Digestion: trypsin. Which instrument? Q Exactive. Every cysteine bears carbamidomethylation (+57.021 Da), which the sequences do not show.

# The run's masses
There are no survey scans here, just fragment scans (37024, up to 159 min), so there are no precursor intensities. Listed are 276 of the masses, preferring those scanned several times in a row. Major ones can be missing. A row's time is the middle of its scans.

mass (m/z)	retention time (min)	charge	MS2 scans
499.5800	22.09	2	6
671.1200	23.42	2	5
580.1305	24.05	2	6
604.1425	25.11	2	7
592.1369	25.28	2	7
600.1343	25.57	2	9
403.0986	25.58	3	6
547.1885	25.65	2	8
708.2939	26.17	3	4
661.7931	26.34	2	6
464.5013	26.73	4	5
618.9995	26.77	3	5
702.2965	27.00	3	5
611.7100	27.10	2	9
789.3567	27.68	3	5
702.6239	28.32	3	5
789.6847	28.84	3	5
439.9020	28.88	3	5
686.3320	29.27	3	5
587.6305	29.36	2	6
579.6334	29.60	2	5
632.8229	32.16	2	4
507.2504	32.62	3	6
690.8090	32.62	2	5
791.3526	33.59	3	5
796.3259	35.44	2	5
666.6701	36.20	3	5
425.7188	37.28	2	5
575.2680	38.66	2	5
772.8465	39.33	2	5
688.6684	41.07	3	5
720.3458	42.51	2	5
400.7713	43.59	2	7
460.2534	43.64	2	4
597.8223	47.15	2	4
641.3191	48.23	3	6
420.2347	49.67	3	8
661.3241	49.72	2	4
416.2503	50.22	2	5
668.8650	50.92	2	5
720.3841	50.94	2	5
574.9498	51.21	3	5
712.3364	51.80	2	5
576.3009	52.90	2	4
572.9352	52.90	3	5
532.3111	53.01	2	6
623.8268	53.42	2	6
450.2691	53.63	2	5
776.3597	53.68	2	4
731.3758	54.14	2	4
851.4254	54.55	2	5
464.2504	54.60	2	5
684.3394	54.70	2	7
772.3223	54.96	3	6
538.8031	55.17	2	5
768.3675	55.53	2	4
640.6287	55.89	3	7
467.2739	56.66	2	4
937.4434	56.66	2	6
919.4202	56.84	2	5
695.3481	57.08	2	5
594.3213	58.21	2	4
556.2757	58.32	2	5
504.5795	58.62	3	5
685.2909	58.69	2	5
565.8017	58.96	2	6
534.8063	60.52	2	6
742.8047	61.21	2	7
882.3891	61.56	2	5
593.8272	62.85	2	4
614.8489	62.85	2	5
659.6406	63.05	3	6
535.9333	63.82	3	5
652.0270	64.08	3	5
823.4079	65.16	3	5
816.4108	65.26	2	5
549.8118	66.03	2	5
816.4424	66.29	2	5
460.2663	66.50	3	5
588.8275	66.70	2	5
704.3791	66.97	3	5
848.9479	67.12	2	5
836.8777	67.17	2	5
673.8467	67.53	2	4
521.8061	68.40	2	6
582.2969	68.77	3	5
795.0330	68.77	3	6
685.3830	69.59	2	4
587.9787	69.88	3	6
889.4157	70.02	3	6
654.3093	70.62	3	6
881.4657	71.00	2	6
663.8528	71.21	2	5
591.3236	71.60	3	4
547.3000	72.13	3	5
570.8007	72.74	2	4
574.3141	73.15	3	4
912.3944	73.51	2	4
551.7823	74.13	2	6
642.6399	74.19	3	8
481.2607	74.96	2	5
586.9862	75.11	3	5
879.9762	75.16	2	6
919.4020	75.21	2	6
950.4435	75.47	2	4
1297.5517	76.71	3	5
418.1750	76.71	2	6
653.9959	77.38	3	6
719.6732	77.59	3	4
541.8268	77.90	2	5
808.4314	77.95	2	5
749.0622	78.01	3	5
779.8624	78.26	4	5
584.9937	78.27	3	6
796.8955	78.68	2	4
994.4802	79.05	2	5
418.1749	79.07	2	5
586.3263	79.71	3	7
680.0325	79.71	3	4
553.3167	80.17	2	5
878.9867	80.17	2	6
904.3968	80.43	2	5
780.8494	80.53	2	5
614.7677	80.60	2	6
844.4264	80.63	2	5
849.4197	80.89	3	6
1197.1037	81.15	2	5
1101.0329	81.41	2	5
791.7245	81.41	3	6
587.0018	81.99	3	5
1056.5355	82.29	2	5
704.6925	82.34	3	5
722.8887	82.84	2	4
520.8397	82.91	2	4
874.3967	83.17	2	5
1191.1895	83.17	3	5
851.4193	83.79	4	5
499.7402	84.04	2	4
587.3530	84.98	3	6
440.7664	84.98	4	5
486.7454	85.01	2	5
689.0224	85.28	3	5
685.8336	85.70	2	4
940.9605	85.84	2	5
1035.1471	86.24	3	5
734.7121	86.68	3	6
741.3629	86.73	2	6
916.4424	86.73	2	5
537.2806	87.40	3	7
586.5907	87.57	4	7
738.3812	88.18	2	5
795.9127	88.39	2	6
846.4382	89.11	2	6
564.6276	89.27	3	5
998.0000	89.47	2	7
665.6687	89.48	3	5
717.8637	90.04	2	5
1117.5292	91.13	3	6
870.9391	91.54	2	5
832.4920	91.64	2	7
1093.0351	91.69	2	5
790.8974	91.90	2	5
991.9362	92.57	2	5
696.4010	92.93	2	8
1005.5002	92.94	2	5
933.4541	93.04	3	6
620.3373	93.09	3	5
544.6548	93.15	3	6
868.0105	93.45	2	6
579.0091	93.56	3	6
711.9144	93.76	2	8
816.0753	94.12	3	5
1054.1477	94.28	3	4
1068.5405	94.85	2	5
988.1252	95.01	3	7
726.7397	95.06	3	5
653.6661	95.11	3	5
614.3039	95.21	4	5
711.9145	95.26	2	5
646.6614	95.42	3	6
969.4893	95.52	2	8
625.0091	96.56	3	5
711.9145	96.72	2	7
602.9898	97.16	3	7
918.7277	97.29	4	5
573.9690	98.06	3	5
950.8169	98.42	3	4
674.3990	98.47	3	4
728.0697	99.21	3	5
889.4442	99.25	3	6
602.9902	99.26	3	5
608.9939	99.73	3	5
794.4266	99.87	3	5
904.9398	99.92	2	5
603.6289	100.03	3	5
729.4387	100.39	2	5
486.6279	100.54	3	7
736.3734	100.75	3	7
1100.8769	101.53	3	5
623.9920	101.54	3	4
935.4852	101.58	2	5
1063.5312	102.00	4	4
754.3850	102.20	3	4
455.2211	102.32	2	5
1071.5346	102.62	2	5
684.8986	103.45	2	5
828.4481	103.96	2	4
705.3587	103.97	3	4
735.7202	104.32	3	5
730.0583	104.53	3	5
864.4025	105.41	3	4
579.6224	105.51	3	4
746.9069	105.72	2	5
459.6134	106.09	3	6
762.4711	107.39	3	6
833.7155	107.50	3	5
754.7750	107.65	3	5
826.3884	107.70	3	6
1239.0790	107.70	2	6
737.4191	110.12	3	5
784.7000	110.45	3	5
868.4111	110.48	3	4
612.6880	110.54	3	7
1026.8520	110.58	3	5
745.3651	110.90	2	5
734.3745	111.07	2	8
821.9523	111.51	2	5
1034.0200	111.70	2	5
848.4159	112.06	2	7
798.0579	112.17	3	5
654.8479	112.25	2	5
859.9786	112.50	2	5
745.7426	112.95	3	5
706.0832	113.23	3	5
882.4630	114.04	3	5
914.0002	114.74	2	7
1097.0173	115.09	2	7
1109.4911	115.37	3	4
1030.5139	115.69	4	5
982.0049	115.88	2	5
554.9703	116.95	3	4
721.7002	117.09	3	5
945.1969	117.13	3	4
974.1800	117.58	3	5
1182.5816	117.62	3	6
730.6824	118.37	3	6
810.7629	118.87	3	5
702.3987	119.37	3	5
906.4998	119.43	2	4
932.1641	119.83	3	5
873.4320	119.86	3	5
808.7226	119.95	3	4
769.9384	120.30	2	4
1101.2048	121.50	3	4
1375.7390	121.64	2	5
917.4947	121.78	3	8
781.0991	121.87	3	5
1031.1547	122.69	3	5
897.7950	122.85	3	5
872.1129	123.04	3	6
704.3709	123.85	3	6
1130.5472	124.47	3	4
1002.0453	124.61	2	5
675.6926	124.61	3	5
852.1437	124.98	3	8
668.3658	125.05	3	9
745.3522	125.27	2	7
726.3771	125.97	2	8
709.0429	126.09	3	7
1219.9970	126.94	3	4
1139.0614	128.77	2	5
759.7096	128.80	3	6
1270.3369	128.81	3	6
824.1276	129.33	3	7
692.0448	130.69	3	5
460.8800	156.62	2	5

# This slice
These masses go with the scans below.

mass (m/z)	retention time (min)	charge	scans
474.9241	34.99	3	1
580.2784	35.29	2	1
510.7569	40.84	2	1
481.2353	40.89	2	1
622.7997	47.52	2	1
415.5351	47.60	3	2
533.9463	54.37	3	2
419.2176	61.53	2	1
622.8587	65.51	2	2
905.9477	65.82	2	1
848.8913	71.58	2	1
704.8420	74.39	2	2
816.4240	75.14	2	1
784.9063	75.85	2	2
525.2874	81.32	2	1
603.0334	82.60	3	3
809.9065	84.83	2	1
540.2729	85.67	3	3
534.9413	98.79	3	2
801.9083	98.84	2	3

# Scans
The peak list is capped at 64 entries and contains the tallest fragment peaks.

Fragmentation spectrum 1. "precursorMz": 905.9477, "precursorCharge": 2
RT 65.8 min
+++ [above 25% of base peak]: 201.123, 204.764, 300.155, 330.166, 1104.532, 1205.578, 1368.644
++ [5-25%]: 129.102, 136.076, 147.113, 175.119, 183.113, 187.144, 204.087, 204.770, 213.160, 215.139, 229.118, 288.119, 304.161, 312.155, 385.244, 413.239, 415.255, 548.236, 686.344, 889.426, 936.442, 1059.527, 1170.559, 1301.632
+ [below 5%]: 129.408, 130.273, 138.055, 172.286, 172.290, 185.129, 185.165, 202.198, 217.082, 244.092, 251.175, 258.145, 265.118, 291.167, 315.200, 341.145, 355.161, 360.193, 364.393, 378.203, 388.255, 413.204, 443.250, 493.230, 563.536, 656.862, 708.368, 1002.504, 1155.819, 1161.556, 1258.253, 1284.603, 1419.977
Interpreted peaks:
136.076	immonium Y
175.119	y1
187.144	a2
201.123	int. DI-CO
215.139	b2
217.082	int. TD
229.118	int. DI
265.118	int. YT
304.161	y2
312.155	b3-H2O
330.166	b3
360.193	int. IYT-H2O
378.203	int. IYT
415.255	a4
443.250	b4
493.230	int. TDIY
686.344	y6
936.442	y8
1104.532	y10
1205.578	y11
1368.644	y12
Assignment: LTDIYTPASYPGVEER
Match confidence: 0.99

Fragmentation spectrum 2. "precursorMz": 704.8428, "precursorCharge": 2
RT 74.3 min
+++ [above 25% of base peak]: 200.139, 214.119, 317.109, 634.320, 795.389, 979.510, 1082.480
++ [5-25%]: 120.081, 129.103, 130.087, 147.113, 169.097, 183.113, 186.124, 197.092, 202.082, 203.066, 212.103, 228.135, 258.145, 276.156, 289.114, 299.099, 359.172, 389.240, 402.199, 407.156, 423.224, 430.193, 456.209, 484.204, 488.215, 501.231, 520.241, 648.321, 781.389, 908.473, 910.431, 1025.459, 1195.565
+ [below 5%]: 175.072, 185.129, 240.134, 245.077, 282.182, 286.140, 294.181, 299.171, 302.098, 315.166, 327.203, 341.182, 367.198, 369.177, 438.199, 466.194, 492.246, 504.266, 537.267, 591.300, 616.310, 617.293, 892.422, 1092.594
Interpreted peaks:
120.081	immonium F
129.103	y1-H2O
130.087	y1-NH3
147.113	y1
186.124	a2
197.092	b2-NH3
200.139	int. NL-CO
212.103	int. PN
214.119	b2
228.135	int. NL
245.077	int. DE
258.145	y2-H2O
276.156	y2
286.140	int. LGD
302.098	int. GDE
327.203	b3
359.172	int. FPN
367.198	b4-NH3
423.224	y3
488.215	int. EFPN
520.241	y4-NH3
537.267	y4
616.310	y5-H2O
617.293	y5-NH3
634.320	y5
781.389	y6
892.422	y7-H2O
910.431	y7
1025.459	y8
1082.480	y9
1195.565	y10
Assignment: VNLGDEFPNFEK
Match confidence: 0.99
Further peaks fit a co-eluting peptide: DSNLALFGSDIEK (2+, m/z 704.85): b2 203.066, b3 317.109, y3 389.240, b4 430.193, b5 501.231, y4 504.266, y5 591.300, y6 648.321, y7 795.389, y8 908.473, y9 979.510, y10 1092.594

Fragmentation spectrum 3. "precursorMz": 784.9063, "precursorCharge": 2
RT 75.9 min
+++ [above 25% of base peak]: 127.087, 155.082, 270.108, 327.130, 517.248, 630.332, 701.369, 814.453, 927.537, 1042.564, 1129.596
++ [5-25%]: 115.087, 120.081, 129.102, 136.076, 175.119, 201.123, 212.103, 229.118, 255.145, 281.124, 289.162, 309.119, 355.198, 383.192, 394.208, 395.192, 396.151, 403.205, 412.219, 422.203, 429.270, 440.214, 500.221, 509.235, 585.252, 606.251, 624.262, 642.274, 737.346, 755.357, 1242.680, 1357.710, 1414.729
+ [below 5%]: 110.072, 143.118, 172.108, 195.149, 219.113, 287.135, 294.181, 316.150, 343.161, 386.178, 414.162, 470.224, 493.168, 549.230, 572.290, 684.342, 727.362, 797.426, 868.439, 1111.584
Interpreted peaks:
127.087	a2
155.082	b2
175.119	y1
201.123	int. LS
212.103	b3
229.118	int. DL
270.108	int. PGD
289.162	y2
309.119	b4-H2O
316.150	int. DLS
327.130	b4
383.192	int. PGDL
386.178	y3-NH3
403.205	y3
412.219	a5
422.203	b5-H2O
440.214	b5
470.224	int. PGDLS
500.221	y4-NH3
509.235	b6-H2O
517.248	y4
585.252	int. PGDLSD
624.262	b7-H2O
630.332	y5
642.274	b7
684.342	y6-NH3
701.369	y6
727.362	a8
737.346	b8-H2O
755.357	b8
797.426	y7-NH3
814.453	y7
868.439	b9
927.537	y8
1042.564	y9
1111.584	y10-H2O
1129.596	y10
1242.680	y11
1357.710	y12
1414.729	y13
Assignment: GPGDLSDLIAINNNR
Match confidence: 0.99

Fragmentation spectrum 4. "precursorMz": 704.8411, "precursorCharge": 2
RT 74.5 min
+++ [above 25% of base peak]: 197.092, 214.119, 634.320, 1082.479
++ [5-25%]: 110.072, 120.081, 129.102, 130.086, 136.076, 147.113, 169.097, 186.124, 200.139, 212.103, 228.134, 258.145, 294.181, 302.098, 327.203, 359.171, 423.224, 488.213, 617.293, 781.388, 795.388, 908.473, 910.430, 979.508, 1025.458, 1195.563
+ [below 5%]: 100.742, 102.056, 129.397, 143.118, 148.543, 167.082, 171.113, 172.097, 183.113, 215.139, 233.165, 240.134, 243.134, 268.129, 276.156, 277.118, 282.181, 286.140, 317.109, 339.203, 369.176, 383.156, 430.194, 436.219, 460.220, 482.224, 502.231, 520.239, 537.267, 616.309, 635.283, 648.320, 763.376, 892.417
Same precursor as scan 2 and at about the same time. Shared peaks include that scan's y3, y4, y5, y6, y7, y8, y9 and y10.
Interpreted peaks:
102.056	immonium E
120.081	immonium F
129.102	y1-H2O
130.086	y1-NH3
143.118	int. LG-CO
147.113	y1
171.113	int. LG
186.124	a2
197.092	b2-NH3
200.139	int. NL-CO
212.103	int. PN
214.119	b2
228.134	int. NL
258.145	y2-H2O
276.156	y2
277.118	int. EF
286.140	int. LGD
302.098	int. GDE
327.203	b3
359.171	int. FPN
423.224	y3
482.224	b5-NH3
488.213	int. EFPN
520.239	y4-NH3
537.267	y4
616.309	y5-H2O
617.293	y5-NH3
634.320	y5
763.376	y6-H2O
781.388	y6
892.417	y7-H2O
910.430	y7
1025.458	y8
1082.479	y9
1195.563	y10
Assignment: VNLGDEFPNFEK
Match confidence: 0.99
Further peaks fit a co-eluting peptide: DSNLALFGSDIEK (2+, m/z 704.85): b3 317.109, b4 430.194, y6 648.320, y7 795.388, y8 908.473, y9 979.508

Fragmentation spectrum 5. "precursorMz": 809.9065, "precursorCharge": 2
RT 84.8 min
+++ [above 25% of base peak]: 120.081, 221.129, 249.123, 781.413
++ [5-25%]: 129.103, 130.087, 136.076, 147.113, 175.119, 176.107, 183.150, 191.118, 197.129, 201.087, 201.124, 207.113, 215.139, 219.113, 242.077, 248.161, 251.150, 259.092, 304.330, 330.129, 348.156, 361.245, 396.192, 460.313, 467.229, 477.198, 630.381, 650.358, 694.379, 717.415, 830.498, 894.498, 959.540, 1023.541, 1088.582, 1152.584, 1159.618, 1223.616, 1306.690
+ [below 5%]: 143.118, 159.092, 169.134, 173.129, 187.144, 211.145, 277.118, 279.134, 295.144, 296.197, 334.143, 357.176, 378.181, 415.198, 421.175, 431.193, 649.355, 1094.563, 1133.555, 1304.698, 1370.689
Interpreted peaks:
120.081	immonium F
129.103	y1-H2O
130.087	y1-NH3
147.113	y1
173.129	int. IS-CO
187.144	int. LT-CO
191.118	int. FA-CO
197.129	int. LT-H2O
201.087	int. AE
201.124	int. IS
215.139	int. LT
219.113	int. FA
221.129	a2
248.161	y2
249.123	b2
259.092	int. EE
295.144	int. FF
330.129	int. AEE
334.143	int. SM[+15.9949]V
348.156	int. FAE
361.245	y3
378.181	b3-H2O
396.192	b3
421.175	int. SSM[+15.9949]V
460.313	y4
467.229	b4
477.198	int. FAEE
630.381	y6-CH4SO
694.379	y6
717.415	y7-CH4SO
781.413	y7
830.498	y8-CH4SO
894.498	y8
959.540	y9-CH4SO
1023.541	y9
1088.582	y10-CH4SO
1152.584	y10
1159.618	y11-CH4SO
1223.616	y11
1306.690	y12-CH4SO
1370.689	y12
Assignment: TFFAEEISSM[+15.9949]VLTK
Match confidence: 0.99

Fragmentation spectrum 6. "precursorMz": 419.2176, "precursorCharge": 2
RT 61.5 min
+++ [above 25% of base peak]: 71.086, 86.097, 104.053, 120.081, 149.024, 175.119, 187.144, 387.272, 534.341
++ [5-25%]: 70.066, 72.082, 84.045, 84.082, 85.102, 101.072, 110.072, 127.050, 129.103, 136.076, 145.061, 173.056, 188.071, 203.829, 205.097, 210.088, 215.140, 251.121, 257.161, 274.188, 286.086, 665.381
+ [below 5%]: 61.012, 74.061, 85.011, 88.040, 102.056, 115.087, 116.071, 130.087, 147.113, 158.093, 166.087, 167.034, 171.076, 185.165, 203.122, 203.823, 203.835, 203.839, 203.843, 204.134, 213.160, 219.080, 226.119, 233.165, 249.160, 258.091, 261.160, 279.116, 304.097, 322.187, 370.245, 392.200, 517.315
Interpreted peaks:
72.082	immonium V
86.097	immonium L/I
88.040	immonium D
104.053	immonium M
120.081	immonium F
145.061	a2
158.093	y1-NH3
173.056	b2
175.119	y1
185.165	int. LV-CO
213.160	int. LV
233.165	int. FL-CO
251.121	int. MF-CO
257.161	y2-NH3
261.160	int. FL
274.188	y2
279.116	int. MF
286.086	b3-H2O
304.097	b3
370.245	y3-NH3
387.272	y3
392.200	int. MFL
517.315	y4-NH3
534.341	y4
665.381	y5
Assignment: GDMFLVR
Match confidence: 0.99

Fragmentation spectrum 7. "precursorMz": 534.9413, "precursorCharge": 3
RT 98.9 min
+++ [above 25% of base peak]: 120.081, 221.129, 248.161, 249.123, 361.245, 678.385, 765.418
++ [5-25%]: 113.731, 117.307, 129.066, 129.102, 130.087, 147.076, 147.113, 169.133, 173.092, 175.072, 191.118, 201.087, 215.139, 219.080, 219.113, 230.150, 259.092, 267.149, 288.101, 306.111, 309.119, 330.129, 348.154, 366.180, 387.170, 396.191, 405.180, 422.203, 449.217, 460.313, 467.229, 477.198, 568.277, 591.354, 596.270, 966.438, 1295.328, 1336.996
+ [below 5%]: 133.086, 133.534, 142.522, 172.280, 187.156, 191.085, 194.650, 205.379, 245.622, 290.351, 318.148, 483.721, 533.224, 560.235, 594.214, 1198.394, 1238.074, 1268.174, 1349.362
Against scan 5, this peptide measures about 16.00 Da lighter. The peaks in common include scan 5's b2, b3, b4, y1, y2, y3 and y4. Shifted by that mass: that scan's y6 to 678.385, y7 to 765.418.
Interpreted peaks:
120.081	immonium F
129.102	y1-H2O
130.087	y1-NH3
147.076	int. SS-CO
147.113	y1
173.092	int. AE-CO
175.072	int. SS
191.085	int. SM-CO
191.118	int. FA-CO
201.087	int. AE
215.139	int. LT
219.080	int. SM
219.113	int. FA
221.129	a2
230.150	y2-H2O
248.161	y2
249.123	b2
259.092	int. EE
288.101	int. SSM-H2O
306.111	int. SSM
318.148	int. SMV
330.129	int. AEE
348.154	int. FAE
361.245	y3
366.180	int. FFA
396.191	b3
405.180	int. SSMV
449.217	b4-H2O
460.313	y4
467.229	b4
477.198	int. FAEE
568.277	a5
591.354	y5
596.270	b5
678.385	y6
765.418	y7
Assignment: TFFAEEISSMVLTK
Match confidence: 0.99

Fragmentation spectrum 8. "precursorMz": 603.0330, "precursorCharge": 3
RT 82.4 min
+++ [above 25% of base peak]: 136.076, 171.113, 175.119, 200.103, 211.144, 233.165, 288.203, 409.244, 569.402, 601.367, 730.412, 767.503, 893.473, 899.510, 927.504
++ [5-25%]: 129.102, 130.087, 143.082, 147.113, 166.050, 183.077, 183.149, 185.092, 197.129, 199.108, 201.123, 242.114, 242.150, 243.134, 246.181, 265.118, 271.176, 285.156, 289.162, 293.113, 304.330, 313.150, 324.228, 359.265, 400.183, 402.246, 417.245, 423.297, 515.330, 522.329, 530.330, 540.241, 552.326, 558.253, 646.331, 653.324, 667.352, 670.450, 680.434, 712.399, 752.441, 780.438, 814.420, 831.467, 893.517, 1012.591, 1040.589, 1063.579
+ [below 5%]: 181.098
Interpreted peaks:
129.102	y1-H2O
130.087	y1-NH3
147.113	y1
233.165	a2
246.181	y2
324.228	int. LIP
359.265	y3
409.244	int. IPTP
423.297	int. PLIV
522.329	int. PTPLI
569.402	y5
670.450	y6
767.503	y7
814.420	b7
899.510	a8
927.504	b8
1012.591	a9
1040.589	b9
Assignment: FLD[+14.0157]NRPGLIPTPLIVK
Match confidence: 0.45
Close rivals: FLDNR[+14.0157]PGLIPTPLIVK (0.25)
Too few site-determining ions to place the modification firmly.

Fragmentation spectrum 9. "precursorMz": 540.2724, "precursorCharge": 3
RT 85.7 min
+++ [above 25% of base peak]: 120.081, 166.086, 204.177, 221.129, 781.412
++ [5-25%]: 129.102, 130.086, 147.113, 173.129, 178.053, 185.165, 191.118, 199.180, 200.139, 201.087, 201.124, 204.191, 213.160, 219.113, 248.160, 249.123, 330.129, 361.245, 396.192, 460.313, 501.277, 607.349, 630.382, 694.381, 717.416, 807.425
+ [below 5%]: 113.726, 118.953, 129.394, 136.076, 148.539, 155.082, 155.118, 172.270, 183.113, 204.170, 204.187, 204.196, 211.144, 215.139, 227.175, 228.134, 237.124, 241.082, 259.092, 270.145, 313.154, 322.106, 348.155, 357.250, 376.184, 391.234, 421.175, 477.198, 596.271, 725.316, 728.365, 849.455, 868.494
Same neutral mass as scan 5, at another charge. Shared peaks include that scan's b2, b3, y1, y2, y3, y4, y6 and y7.
Interpreted peaks:
120.081	immonium F
129.102	y1-H2O
130.086	y1-NH3
147.113	y1
173.129	int. IS-CO
183.113	int. IS-H2O
185.165	int. VL-CO
191.118	int. FA-CO
201.087	int. AE
201.124	int. IS
213.160	int. VL
215.139	int. LT
219.113	int. FA
221.129	a2
241.082	int. EE-H2O
248.160	y2
249.123	b2
259.092	int. EE
322.106	int. SSM[+15.9949]
330.129	int. AEE
348.155	int. FAE
361.245	y3
396.192	b3
421.175	int. SSM[+15.9949]V
460.313	y4
477.198	int. FAEE
596.271	b5
607.349	y5
630.382	y6-CH4SO
694.381	y6
717.416	y7-CH4SO
725.316	b6
781.412	y7
Assignment: TFFAEEISSM[+15.9949]VLTK
Match confidence: 0.99

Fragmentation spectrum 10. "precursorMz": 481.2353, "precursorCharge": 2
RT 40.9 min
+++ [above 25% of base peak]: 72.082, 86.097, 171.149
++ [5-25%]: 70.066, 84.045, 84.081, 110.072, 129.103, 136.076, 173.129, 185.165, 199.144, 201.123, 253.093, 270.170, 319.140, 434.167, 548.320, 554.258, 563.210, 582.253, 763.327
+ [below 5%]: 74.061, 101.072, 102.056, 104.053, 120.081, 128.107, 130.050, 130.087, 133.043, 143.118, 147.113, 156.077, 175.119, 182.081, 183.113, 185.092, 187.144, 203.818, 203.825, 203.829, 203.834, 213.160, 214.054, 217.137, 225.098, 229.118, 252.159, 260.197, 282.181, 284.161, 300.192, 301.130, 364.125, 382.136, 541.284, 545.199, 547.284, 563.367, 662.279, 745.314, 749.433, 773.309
Interpreted peaks:
72.082	immonium V
74.061	immonium T
84.045	immonium E-H2O
102.056	immonium E
110.072	immonium H
136.076	immonium Y
171.149	a2
173.129	int. VT-CO
182.081	y1
183.113	int. VT-H2O
199.144	b2
201.123	int. VT
225.098	int. DH-CO
229.118	int. VE
253.093	int. DH
282.181	b3-H2O
300.192	b3
301.130	y2-H2O
319.140	y2
364.125	int. EDH-H2O
382.136	int. EDH
434.167	y3
545.199	y4-H2O
563.210	y4
662.279	y5
745.314	y6-H2O
763.327	y6
Assignment: VVTVEDHY
Match confidence: 0.99

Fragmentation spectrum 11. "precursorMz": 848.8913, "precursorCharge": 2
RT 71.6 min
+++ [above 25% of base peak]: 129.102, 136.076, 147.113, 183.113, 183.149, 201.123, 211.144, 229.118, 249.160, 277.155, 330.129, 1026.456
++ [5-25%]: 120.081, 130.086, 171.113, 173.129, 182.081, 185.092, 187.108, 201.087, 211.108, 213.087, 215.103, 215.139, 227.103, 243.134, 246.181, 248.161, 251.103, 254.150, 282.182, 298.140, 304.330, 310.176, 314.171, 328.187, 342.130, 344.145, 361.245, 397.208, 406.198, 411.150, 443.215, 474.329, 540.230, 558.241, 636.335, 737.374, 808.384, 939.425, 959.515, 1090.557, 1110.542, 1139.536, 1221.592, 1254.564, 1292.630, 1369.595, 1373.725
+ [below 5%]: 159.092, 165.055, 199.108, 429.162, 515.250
Interpreted peaks:
120.081	immonium F
129.102	y1-H2O
130.086	y1-NH3
147.113	y1
187.108	int. VD-CO
201.123	a2
211.108	b2-H2O
215.103	int. VD
229.118	b2
246.181	y2
310.176	b3-H2O
314.171	int. VVD
328.187	b3
330.129	int. VDD
344.145	int. DDI
443.215	b4
540.230	b5-H2O
558.241	b5
636.335	y5
808.384	y7
939.425	y8
1026.456	y9
1139.536	y10
1254.564	y11
1369.595	y12
Assignment: EVVDDISMGDNFEVK
Match confidence: 0.99

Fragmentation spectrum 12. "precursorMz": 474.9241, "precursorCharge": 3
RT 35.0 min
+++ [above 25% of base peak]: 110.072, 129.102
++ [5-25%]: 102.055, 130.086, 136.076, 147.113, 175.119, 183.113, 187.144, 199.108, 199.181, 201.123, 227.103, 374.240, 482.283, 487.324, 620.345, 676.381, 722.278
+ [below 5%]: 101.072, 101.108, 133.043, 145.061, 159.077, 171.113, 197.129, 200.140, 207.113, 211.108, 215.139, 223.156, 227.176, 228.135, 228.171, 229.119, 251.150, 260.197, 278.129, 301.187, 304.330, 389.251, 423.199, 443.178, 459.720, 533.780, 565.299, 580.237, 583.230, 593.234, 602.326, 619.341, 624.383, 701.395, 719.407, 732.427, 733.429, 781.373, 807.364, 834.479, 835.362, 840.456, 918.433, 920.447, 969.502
Interpreted peaks:
101.108	immonium K
102.055	a1
110.072	immonium H
129.102	y1-H2O
130.086	y1-NH3
147.113	y1
201.123	a2
211.108	b2-H2O
229.119	b2
260.197	y2
374.240	y3
443.178	int. PESE
459.720	b8-H2O^2
487.324	y4
533.780	y9^2
565.299	b5-H2O
580.237	int. PESEH
624.383	y5
781.373	b7-H2O
840.456	y7
918.433	b8-H2O
969.502	y8
Assignment: EVKPESEHINLK
Match confidence: 0.99

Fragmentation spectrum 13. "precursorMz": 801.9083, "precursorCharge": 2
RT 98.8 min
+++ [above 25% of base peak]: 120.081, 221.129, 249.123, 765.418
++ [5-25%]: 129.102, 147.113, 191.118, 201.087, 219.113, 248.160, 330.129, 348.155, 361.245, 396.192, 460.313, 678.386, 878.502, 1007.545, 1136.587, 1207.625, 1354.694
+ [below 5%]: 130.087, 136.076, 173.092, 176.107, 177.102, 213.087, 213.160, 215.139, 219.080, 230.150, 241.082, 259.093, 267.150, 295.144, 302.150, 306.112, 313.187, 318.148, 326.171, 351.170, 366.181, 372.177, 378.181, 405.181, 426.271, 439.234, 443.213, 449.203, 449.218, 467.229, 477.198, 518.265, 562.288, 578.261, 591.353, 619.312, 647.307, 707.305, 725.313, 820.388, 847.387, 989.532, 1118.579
The same neutral mass as scan 7, in a different charge state and at about the same time. Shared peaks include that scan's b4, y1, y2, y3, y4, y5, y6 and y7.
Interpreted peaks:
120.081	immonium F
129.102	y1-H2O
130.087	y1-NH3
147.113	y1
173.092	int. AE-CO
191.118	int. FA-CO
201.087	int. AE
213.160	int. VL
215.139	int. LT
219.080	int. SM
219.113	int. FA
221.129	a2
230.150	y2-H2O
241.082	int. EE-H2O
248.160	y2
249.123	b2
259.093	int. EE
267.150	int. FF-CO
295.144	int. FF
306.112	int. SSM
318.148	int. SMV
330.129	int. AEE
348.155	int. FAE
361.245	y3
366.181	int. FFA
372.177	int. EEI
378.181	b3-H2O
396.192	b3
405.181	int. SSMV
439.234	a4
443.213	int. AEEI
449.218	b4-H2O
460.313	y4
467.229	b4
477.198	int. FAEE
578.261	b5-H2O
591.353	y5
678.386	y6
707.305	b6-H2O
725.313	b6
765.418	y7
820.388	b7-H2O
878.502	y8
989.532	y9-H2O
1007.545	y9
1118.579	y10-H2O
1136.587	y10
1207.625	y11
1354.694	y12
Assignment: TFFAEEISSMVLTK
Match confidence: 0.99

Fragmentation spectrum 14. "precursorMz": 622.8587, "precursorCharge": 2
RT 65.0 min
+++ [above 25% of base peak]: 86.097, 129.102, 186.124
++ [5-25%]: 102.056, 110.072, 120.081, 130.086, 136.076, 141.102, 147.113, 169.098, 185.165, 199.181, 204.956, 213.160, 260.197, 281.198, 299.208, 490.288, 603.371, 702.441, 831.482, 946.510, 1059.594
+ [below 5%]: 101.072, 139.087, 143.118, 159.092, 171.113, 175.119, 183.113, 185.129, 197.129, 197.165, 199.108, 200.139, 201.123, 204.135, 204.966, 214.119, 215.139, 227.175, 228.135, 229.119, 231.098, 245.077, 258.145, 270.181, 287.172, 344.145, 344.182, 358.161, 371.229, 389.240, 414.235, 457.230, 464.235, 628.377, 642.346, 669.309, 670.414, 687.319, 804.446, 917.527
Interpreted peaks:
86.097	immonium L/I
102.056	immonium E
129.102	y1-H2O
130.086	y1-NH3
147.113	y1
169.098	b2-NH3
185.165	int. VI-CO
186.124	b2
197.129	int. IT-H2O
201.123	int. LD-CO
213.160	int. VI
215.139	int. IT
229.119	int. LD
231.098	int. TE
245.077	int. DE
260.197	y2
281.198	b3-H2O
299.208	b3
344.145	int. DEV
344.182	int. ITE
358.161	int. LDE
371.229	y3-H2O
389.240	y3
414.235	b4
457.230	int. LDEV
490.288	y4
603.371	y5
642.346	b6
702.441	y6
831.482	y7
946.510	y8
1059.594	y9
Assignment: GKLDEVITELK
Match confidence: 0.99

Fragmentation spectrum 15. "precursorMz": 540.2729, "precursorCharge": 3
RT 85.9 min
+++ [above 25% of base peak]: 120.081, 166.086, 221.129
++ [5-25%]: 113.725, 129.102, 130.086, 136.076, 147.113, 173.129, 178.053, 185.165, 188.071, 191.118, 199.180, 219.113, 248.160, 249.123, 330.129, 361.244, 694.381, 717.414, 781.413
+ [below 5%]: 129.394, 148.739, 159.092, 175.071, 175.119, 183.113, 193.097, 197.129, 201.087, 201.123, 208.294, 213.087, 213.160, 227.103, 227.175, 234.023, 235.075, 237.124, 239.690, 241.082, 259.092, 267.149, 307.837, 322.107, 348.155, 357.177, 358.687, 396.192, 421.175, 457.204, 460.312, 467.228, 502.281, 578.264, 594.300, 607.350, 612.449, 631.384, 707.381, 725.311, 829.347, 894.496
Same precursor as scan 9 and at about the same time. Recurring here: scan 9's b6, y1, y2, y3, y4, y5, y6 and y7.
Interpreted peaks:
120.081	immonium F
129.102	y1-H2O
130.086	y1-NH3
147.113	y1
173.129	int. IS-CO
175.071	int. SS
183.113	int. IS-H2O
185.165	int. VL-CO
191.118	int. FA-CO
201.087	int. AE
201.123	int. IS
213.160	int. VL
219.113	int. FA
221.129	a2
235.075	int. SM[+15.9949]
241.082	int. EE-H2O
248.160	y2
249.123	b2
259.092	int. EE
322.107	int. SSM[+15.9949]
330.129	int. AEE
348.155	int. FAE
361.244	y3
396.192	b3
421.175	int. SSM[+15.9949]V
460.312	y4
467.228	b4
578.264	b5-H2O
607.350	y5
694.381	y6
717.414	y7-CH4SO
725.311	b6
781.413	y7
894.496	y8
Assignment: TFFAEEISSM[+15.9949]VLTK
Match confidence: 0.99

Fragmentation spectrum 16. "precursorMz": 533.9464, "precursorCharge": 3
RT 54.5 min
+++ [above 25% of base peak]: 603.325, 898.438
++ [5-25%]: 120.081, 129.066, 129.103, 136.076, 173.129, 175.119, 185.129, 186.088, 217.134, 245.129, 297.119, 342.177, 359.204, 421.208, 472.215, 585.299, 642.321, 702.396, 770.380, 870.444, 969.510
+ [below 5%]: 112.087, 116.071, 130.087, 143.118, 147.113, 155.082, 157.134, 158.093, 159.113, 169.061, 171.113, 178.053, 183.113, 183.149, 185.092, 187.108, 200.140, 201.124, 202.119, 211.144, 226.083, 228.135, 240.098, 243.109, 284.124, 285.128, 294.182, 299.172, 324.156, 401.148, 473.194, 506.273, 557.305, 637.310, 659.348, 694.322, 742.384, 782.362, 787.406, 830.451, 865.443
Interpreted peaks:
112.087	immonium R-NH3
120.081	immonium F
143.118	int. LG-CO
158.093	y1-NH3
171.113	int. LG
175.119	y1
185.092	int. PS
186.088	int. GQ
200.140	int. QV-CO
217.134	int. PF-CO
228.135	int. QV
245.129	int. PF
299.172	int. LGQ
342.177	y3-NH3
359.204	y3
472.215	b4
506.273	y4
557.305	a5
585.299	b5
603.325	y5
642.321	b6
702.396	y6
742.384	a7
770.380	b7
830.451	y7
870.444	a8
898.438	b8
Assignment: ARDELGQQVPFPSR
Match confidence: 0.99

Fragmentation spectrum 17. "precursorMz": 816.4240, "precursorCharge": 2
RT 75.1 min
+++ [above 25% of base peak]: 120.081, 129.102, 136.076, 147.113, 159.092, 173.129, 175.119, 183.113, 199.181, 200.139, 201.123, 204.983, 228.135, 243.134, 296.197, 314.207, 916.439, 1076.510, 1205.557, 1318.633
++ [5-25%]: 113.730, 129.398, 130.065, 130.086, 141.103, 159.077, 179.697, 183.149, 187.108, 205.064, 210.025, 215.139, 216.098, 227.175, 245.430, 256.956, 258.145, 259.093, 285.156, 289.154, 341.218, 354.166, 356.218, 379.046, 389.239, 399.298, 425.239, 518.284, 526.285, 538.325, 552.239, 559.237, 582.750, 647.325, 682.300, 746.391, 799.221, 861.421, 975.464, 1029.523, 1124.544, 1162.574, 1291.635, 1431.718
Interpreted peaks:
129.102	y1-H2O
130.086	y1-NH3
147.113	y1
173.129	a2
183.113	b2-H2O
199.181	int. LL-CO
201.123	b2
215.139	int. LE-CO
216.098	int. TN
227.175	int. LL
243.134	int. LE
258.145	y2-H2O
259.093	int. EE
296.197	b3-H2O
314.207	b3
356.218	int. LLE
389.239	y3
518.284	y4
538.325	b5-H2O
647.325	y5
746.391	y6
861.421	y7
975.464	y8
1076.510	y9
1205.557	y10
1318.633	y11
1431.718	y12
Assignment: ISLLETNDVEELEK
Match confidence: 0.99

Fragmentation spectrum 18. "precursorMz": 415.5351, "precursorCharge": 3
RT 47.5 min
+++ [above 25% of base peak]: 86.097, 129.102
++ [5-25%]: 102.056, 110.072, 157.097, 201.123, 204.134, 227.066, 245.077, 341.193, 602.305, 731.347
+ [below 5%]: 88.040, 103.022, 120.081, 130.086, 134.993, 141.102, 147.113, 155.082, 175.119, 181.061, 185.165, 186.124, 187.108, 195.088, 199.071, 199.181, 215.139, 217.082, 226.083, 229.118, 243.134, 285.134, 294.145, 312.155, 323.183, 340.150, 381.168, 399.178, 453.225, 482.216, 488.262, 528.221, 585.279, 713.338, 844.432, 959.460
Interpreted peaks:
86.097	immonium L/I
88.040	immonium D
102.056	immonium E
110.072	immonium H
120.081	immonium F
129.102	a2
130.086	y1-NH3
147.113	y1
157.097	b2
186.124	y2-H2O
187.108	y2-NH3
195.088	int. HG
201.123	int. VE-CO
204.134	y2
215.139	int. LE-CO
217.082	int. ED-CO
227.066	int. ED-H2O
229.118	int. VE
243.134	int. LE
245.077	int. ED
285.134	int. FH
323.183	y3-H2O
341.193	y3
399.178	int. NFH
488.262	y4
528.221	int. ENFH
585.279	y5-NH3
602.305	y5
713.338	y6-H2O
731.347	y6
844.432	y7
959.460	y8
Assignment: GVEDLENFHGK
Match confidence: 0.99

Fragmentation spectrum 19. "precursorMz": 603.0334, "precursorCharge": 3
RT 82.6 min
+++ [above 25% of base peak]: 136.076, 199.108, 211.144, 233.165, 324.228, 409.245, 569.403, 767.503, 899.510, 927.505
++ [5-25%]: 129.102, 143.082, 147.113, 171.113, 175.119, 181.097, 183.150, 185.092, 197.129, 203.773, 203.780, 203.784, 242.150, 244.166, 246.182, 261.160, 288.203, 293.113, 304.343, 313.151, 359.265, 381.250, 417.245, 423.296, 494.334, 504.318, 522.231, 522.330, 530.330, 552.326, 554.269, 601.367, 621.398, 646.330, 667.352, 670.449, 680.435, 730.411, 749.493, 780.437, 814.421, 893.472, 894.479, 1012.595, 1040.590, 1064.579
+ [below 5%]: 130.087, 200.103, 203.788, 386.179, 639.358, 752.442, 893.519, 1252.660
Interpreted peaks: nothing assigned
Assignment: no confident match

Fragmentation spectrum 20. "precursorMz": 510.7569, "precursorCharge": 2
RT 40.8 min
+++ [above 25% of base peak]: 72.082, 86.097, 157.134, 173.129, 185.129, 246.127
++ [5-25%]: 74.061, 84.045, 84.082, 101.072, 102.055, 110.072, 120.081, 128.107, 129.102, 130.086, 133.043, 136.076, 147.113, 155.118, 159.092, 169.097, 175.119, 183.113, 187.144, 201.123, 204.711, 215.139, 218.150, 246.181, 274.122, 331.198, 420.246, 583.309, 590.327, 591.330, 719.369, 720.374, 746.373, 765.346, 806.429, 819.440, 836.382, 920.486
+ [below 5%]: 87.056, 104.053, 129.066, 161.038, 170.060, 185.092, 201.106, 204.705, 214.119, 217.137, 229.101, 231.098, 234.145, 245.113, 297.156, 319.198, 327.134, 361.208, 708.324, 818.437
Interpreted peaks:
72.082	immonium V
84.045	immonium E-H2O
84.082	immonium K-NH3
86.097	immonium L/I
101.072	int. AG-CO
102.055	immonium E
104.053	immonium M
129.066	int. AG
129.102	y1-H2O
130.086	y1-NH3
147.113	y1
157.134	a2
185.129	b2
246.181	y2
361.208	y3
708.324	y6
765.346	y7
836.382	y8
Assignment: ALAGSMEDVK
Match confidence: 0.99

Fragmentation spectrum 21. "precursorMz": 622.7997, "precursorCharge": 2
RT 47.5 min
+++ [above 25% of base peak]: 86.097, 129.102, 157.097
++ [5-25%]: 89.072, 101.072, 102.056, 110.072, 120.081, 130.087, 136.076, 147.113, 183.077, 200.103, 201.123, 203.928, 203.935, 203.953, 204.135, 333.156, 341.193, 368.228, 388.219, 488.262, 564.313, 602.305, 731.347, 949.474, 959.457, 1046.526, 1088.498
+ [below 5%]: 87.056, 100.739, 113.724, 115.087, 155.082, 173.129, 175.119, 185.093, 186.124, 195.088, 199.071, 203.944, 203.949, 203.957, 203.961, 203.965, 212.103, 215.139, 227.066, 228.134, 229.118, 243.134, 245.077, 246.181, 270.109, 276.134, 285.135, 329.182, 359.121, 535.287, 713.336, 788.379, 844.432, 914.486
The same neutral mass as scan 18, at another charge and at about the same time. Shared peaks include that scan's y1, y2, y3, y4, y5, y6, y7 and y8.
Interpreted peaks:
86.097	immonium L/I
87.056	immonium N
102.056	immonium E
110.072	immonium H
120.081	immonium F
129.102	a2
130.087	y1-NH3
147.113	y1
157.097	b2
186.124	y2-H2O
195.088	int. HG
201.123	int. VE-CO
204.135	y2
215.139	int. LE-CO
227.066	int. ED-H2O
229.118	int. VE
243.134	int. LE
245.077	int. ED
285.135	int. FH
341.193	y3
488.262	y4
602.305	y5
713.336	y6-H2O
731.347	y6
844.432	y7
959.457	y8
1088.498	y9
Assignment: GVEDLENFHGK
Match confidence: 0.99

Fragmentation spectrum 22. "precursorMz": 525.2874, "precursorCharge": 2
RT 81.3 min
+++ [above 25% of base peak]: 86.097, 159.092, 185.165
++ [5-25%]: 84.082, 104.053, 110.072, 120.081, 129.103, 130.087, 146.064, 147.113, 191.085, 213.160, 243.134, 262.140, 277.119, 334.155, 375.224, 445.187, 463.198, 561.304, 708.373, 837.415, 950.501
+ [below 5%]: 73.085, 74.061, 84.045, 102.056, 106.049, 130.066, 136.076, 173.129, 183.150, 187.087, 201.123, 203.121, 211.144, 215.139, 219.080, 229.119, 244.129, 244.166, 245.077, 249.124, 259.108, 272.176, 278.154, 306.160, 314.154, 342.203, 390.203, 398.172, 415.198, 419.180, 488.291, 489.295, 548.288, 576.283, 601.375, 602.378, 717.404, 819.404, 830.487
Interpreted peaks:
84.045	immonium E-H2O
84.082	immonium K-NH3
86.097	immonium L/I
102.056	immonium E
120.081	immonium F
129.103	y1-H2O
130.087	y1-NH3
147.113	y1
159.092	immonium W
185.165	a2
201.123	int. ID-CO
213.160	b2
215.139	int. LE-CO
229.119	int. ID
243.134	int. LE
244.129	y2-H2O
249.124	int. EF-CO
259.108	int. EF-H2O
262.140	y2
277.119	int. EF
306.160	int. FW-CO
334.155	int. FW
342.203	b3
375.224	y3
390.203	int. LEF
415.198	int. WID
445.187	int. EFW-H2O
463.198	int. EFW
561.304	y4
576.283	int. LEFW
708.373	y5
819.404	y6-H2O
837.415	y6
950.501	y7
Assignment: VLEFWIDK
Match confidence: 0.99

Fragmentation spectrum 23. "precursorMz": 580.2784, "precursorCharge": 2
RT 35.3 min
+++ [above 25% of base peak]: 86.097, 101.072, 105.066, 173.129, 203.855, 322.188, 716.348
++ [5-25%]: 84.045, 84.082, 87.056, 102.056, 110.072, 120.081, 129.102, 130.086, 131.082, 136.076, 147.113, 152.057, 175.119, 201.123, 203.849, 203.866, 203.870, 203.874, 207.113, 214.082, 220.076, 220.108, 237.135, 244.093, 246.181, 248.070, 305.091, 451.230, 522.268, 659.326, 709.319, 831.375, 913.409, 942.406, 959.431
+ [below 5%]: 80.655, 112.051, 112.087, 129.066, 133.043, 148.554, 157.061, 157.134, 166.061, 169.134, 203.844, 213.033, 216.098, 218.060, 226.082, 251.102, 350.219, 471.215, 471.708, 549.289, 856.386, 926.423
Interpreted peaks:
84.045	immonium E-H2O
86.097	immonium L/I
101.072	immonium Q
102.056	immonium E
110.072	immonium H
112.087	immonium R-NH3
120.081	immonium F
173.129	a2
175.119	y1
201.123	b2
216.098	int. QD-CO
244.093	int. QD
322.188	y2
451.230	y3
471.215	y8-H2O^2
471.708	y8-NH3^2
522.268	y4
659.326	y5
716.348	y6
831.375	y7
942.406	y8-NH3
959.431	y8
Assignment: SLQDGHAEFR
Match confidence: 0.99

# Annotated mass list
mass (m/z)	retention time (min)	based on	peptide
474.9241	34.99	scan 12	EVKPESEHINLK
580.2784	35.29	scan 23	SLQDGHAEFR
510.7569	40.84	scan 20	ALAGSMEDVK
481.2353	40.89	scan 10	VVTVEDHY
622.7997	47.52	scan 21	GVEDLENFHGK
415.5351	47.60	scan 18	GVEDLENFHGK
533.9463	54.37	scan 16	ARDELGQQVPFPSR
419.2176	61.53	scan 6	GDMFLVR
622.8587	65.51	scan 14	GKLDEVITELK
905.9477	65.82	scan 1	LTDIYTPASYPGVEER
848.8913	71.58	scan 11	EVVDDISMGDNFEVK
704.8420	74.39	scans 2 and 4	VNLGDEFPNFEK
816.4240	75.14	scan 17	ISLLETNDVEELEK
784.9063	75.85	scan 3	GPGDLSDLIAINNNR
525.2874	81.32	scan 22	VLEFWIDK
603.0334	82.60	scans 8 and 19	FLD[+14.0157]NRPGLIPTPLIVK (only a guess)
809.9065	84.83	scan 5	TFFAEEISSM[+15.9949]VLTK
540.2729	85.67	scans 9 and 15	TFFAEEISSM[+15.9949]VLTK
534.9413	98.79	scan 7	TFFAEEISSMVLTK
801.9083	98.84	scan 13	TFFAEEISSMVLTK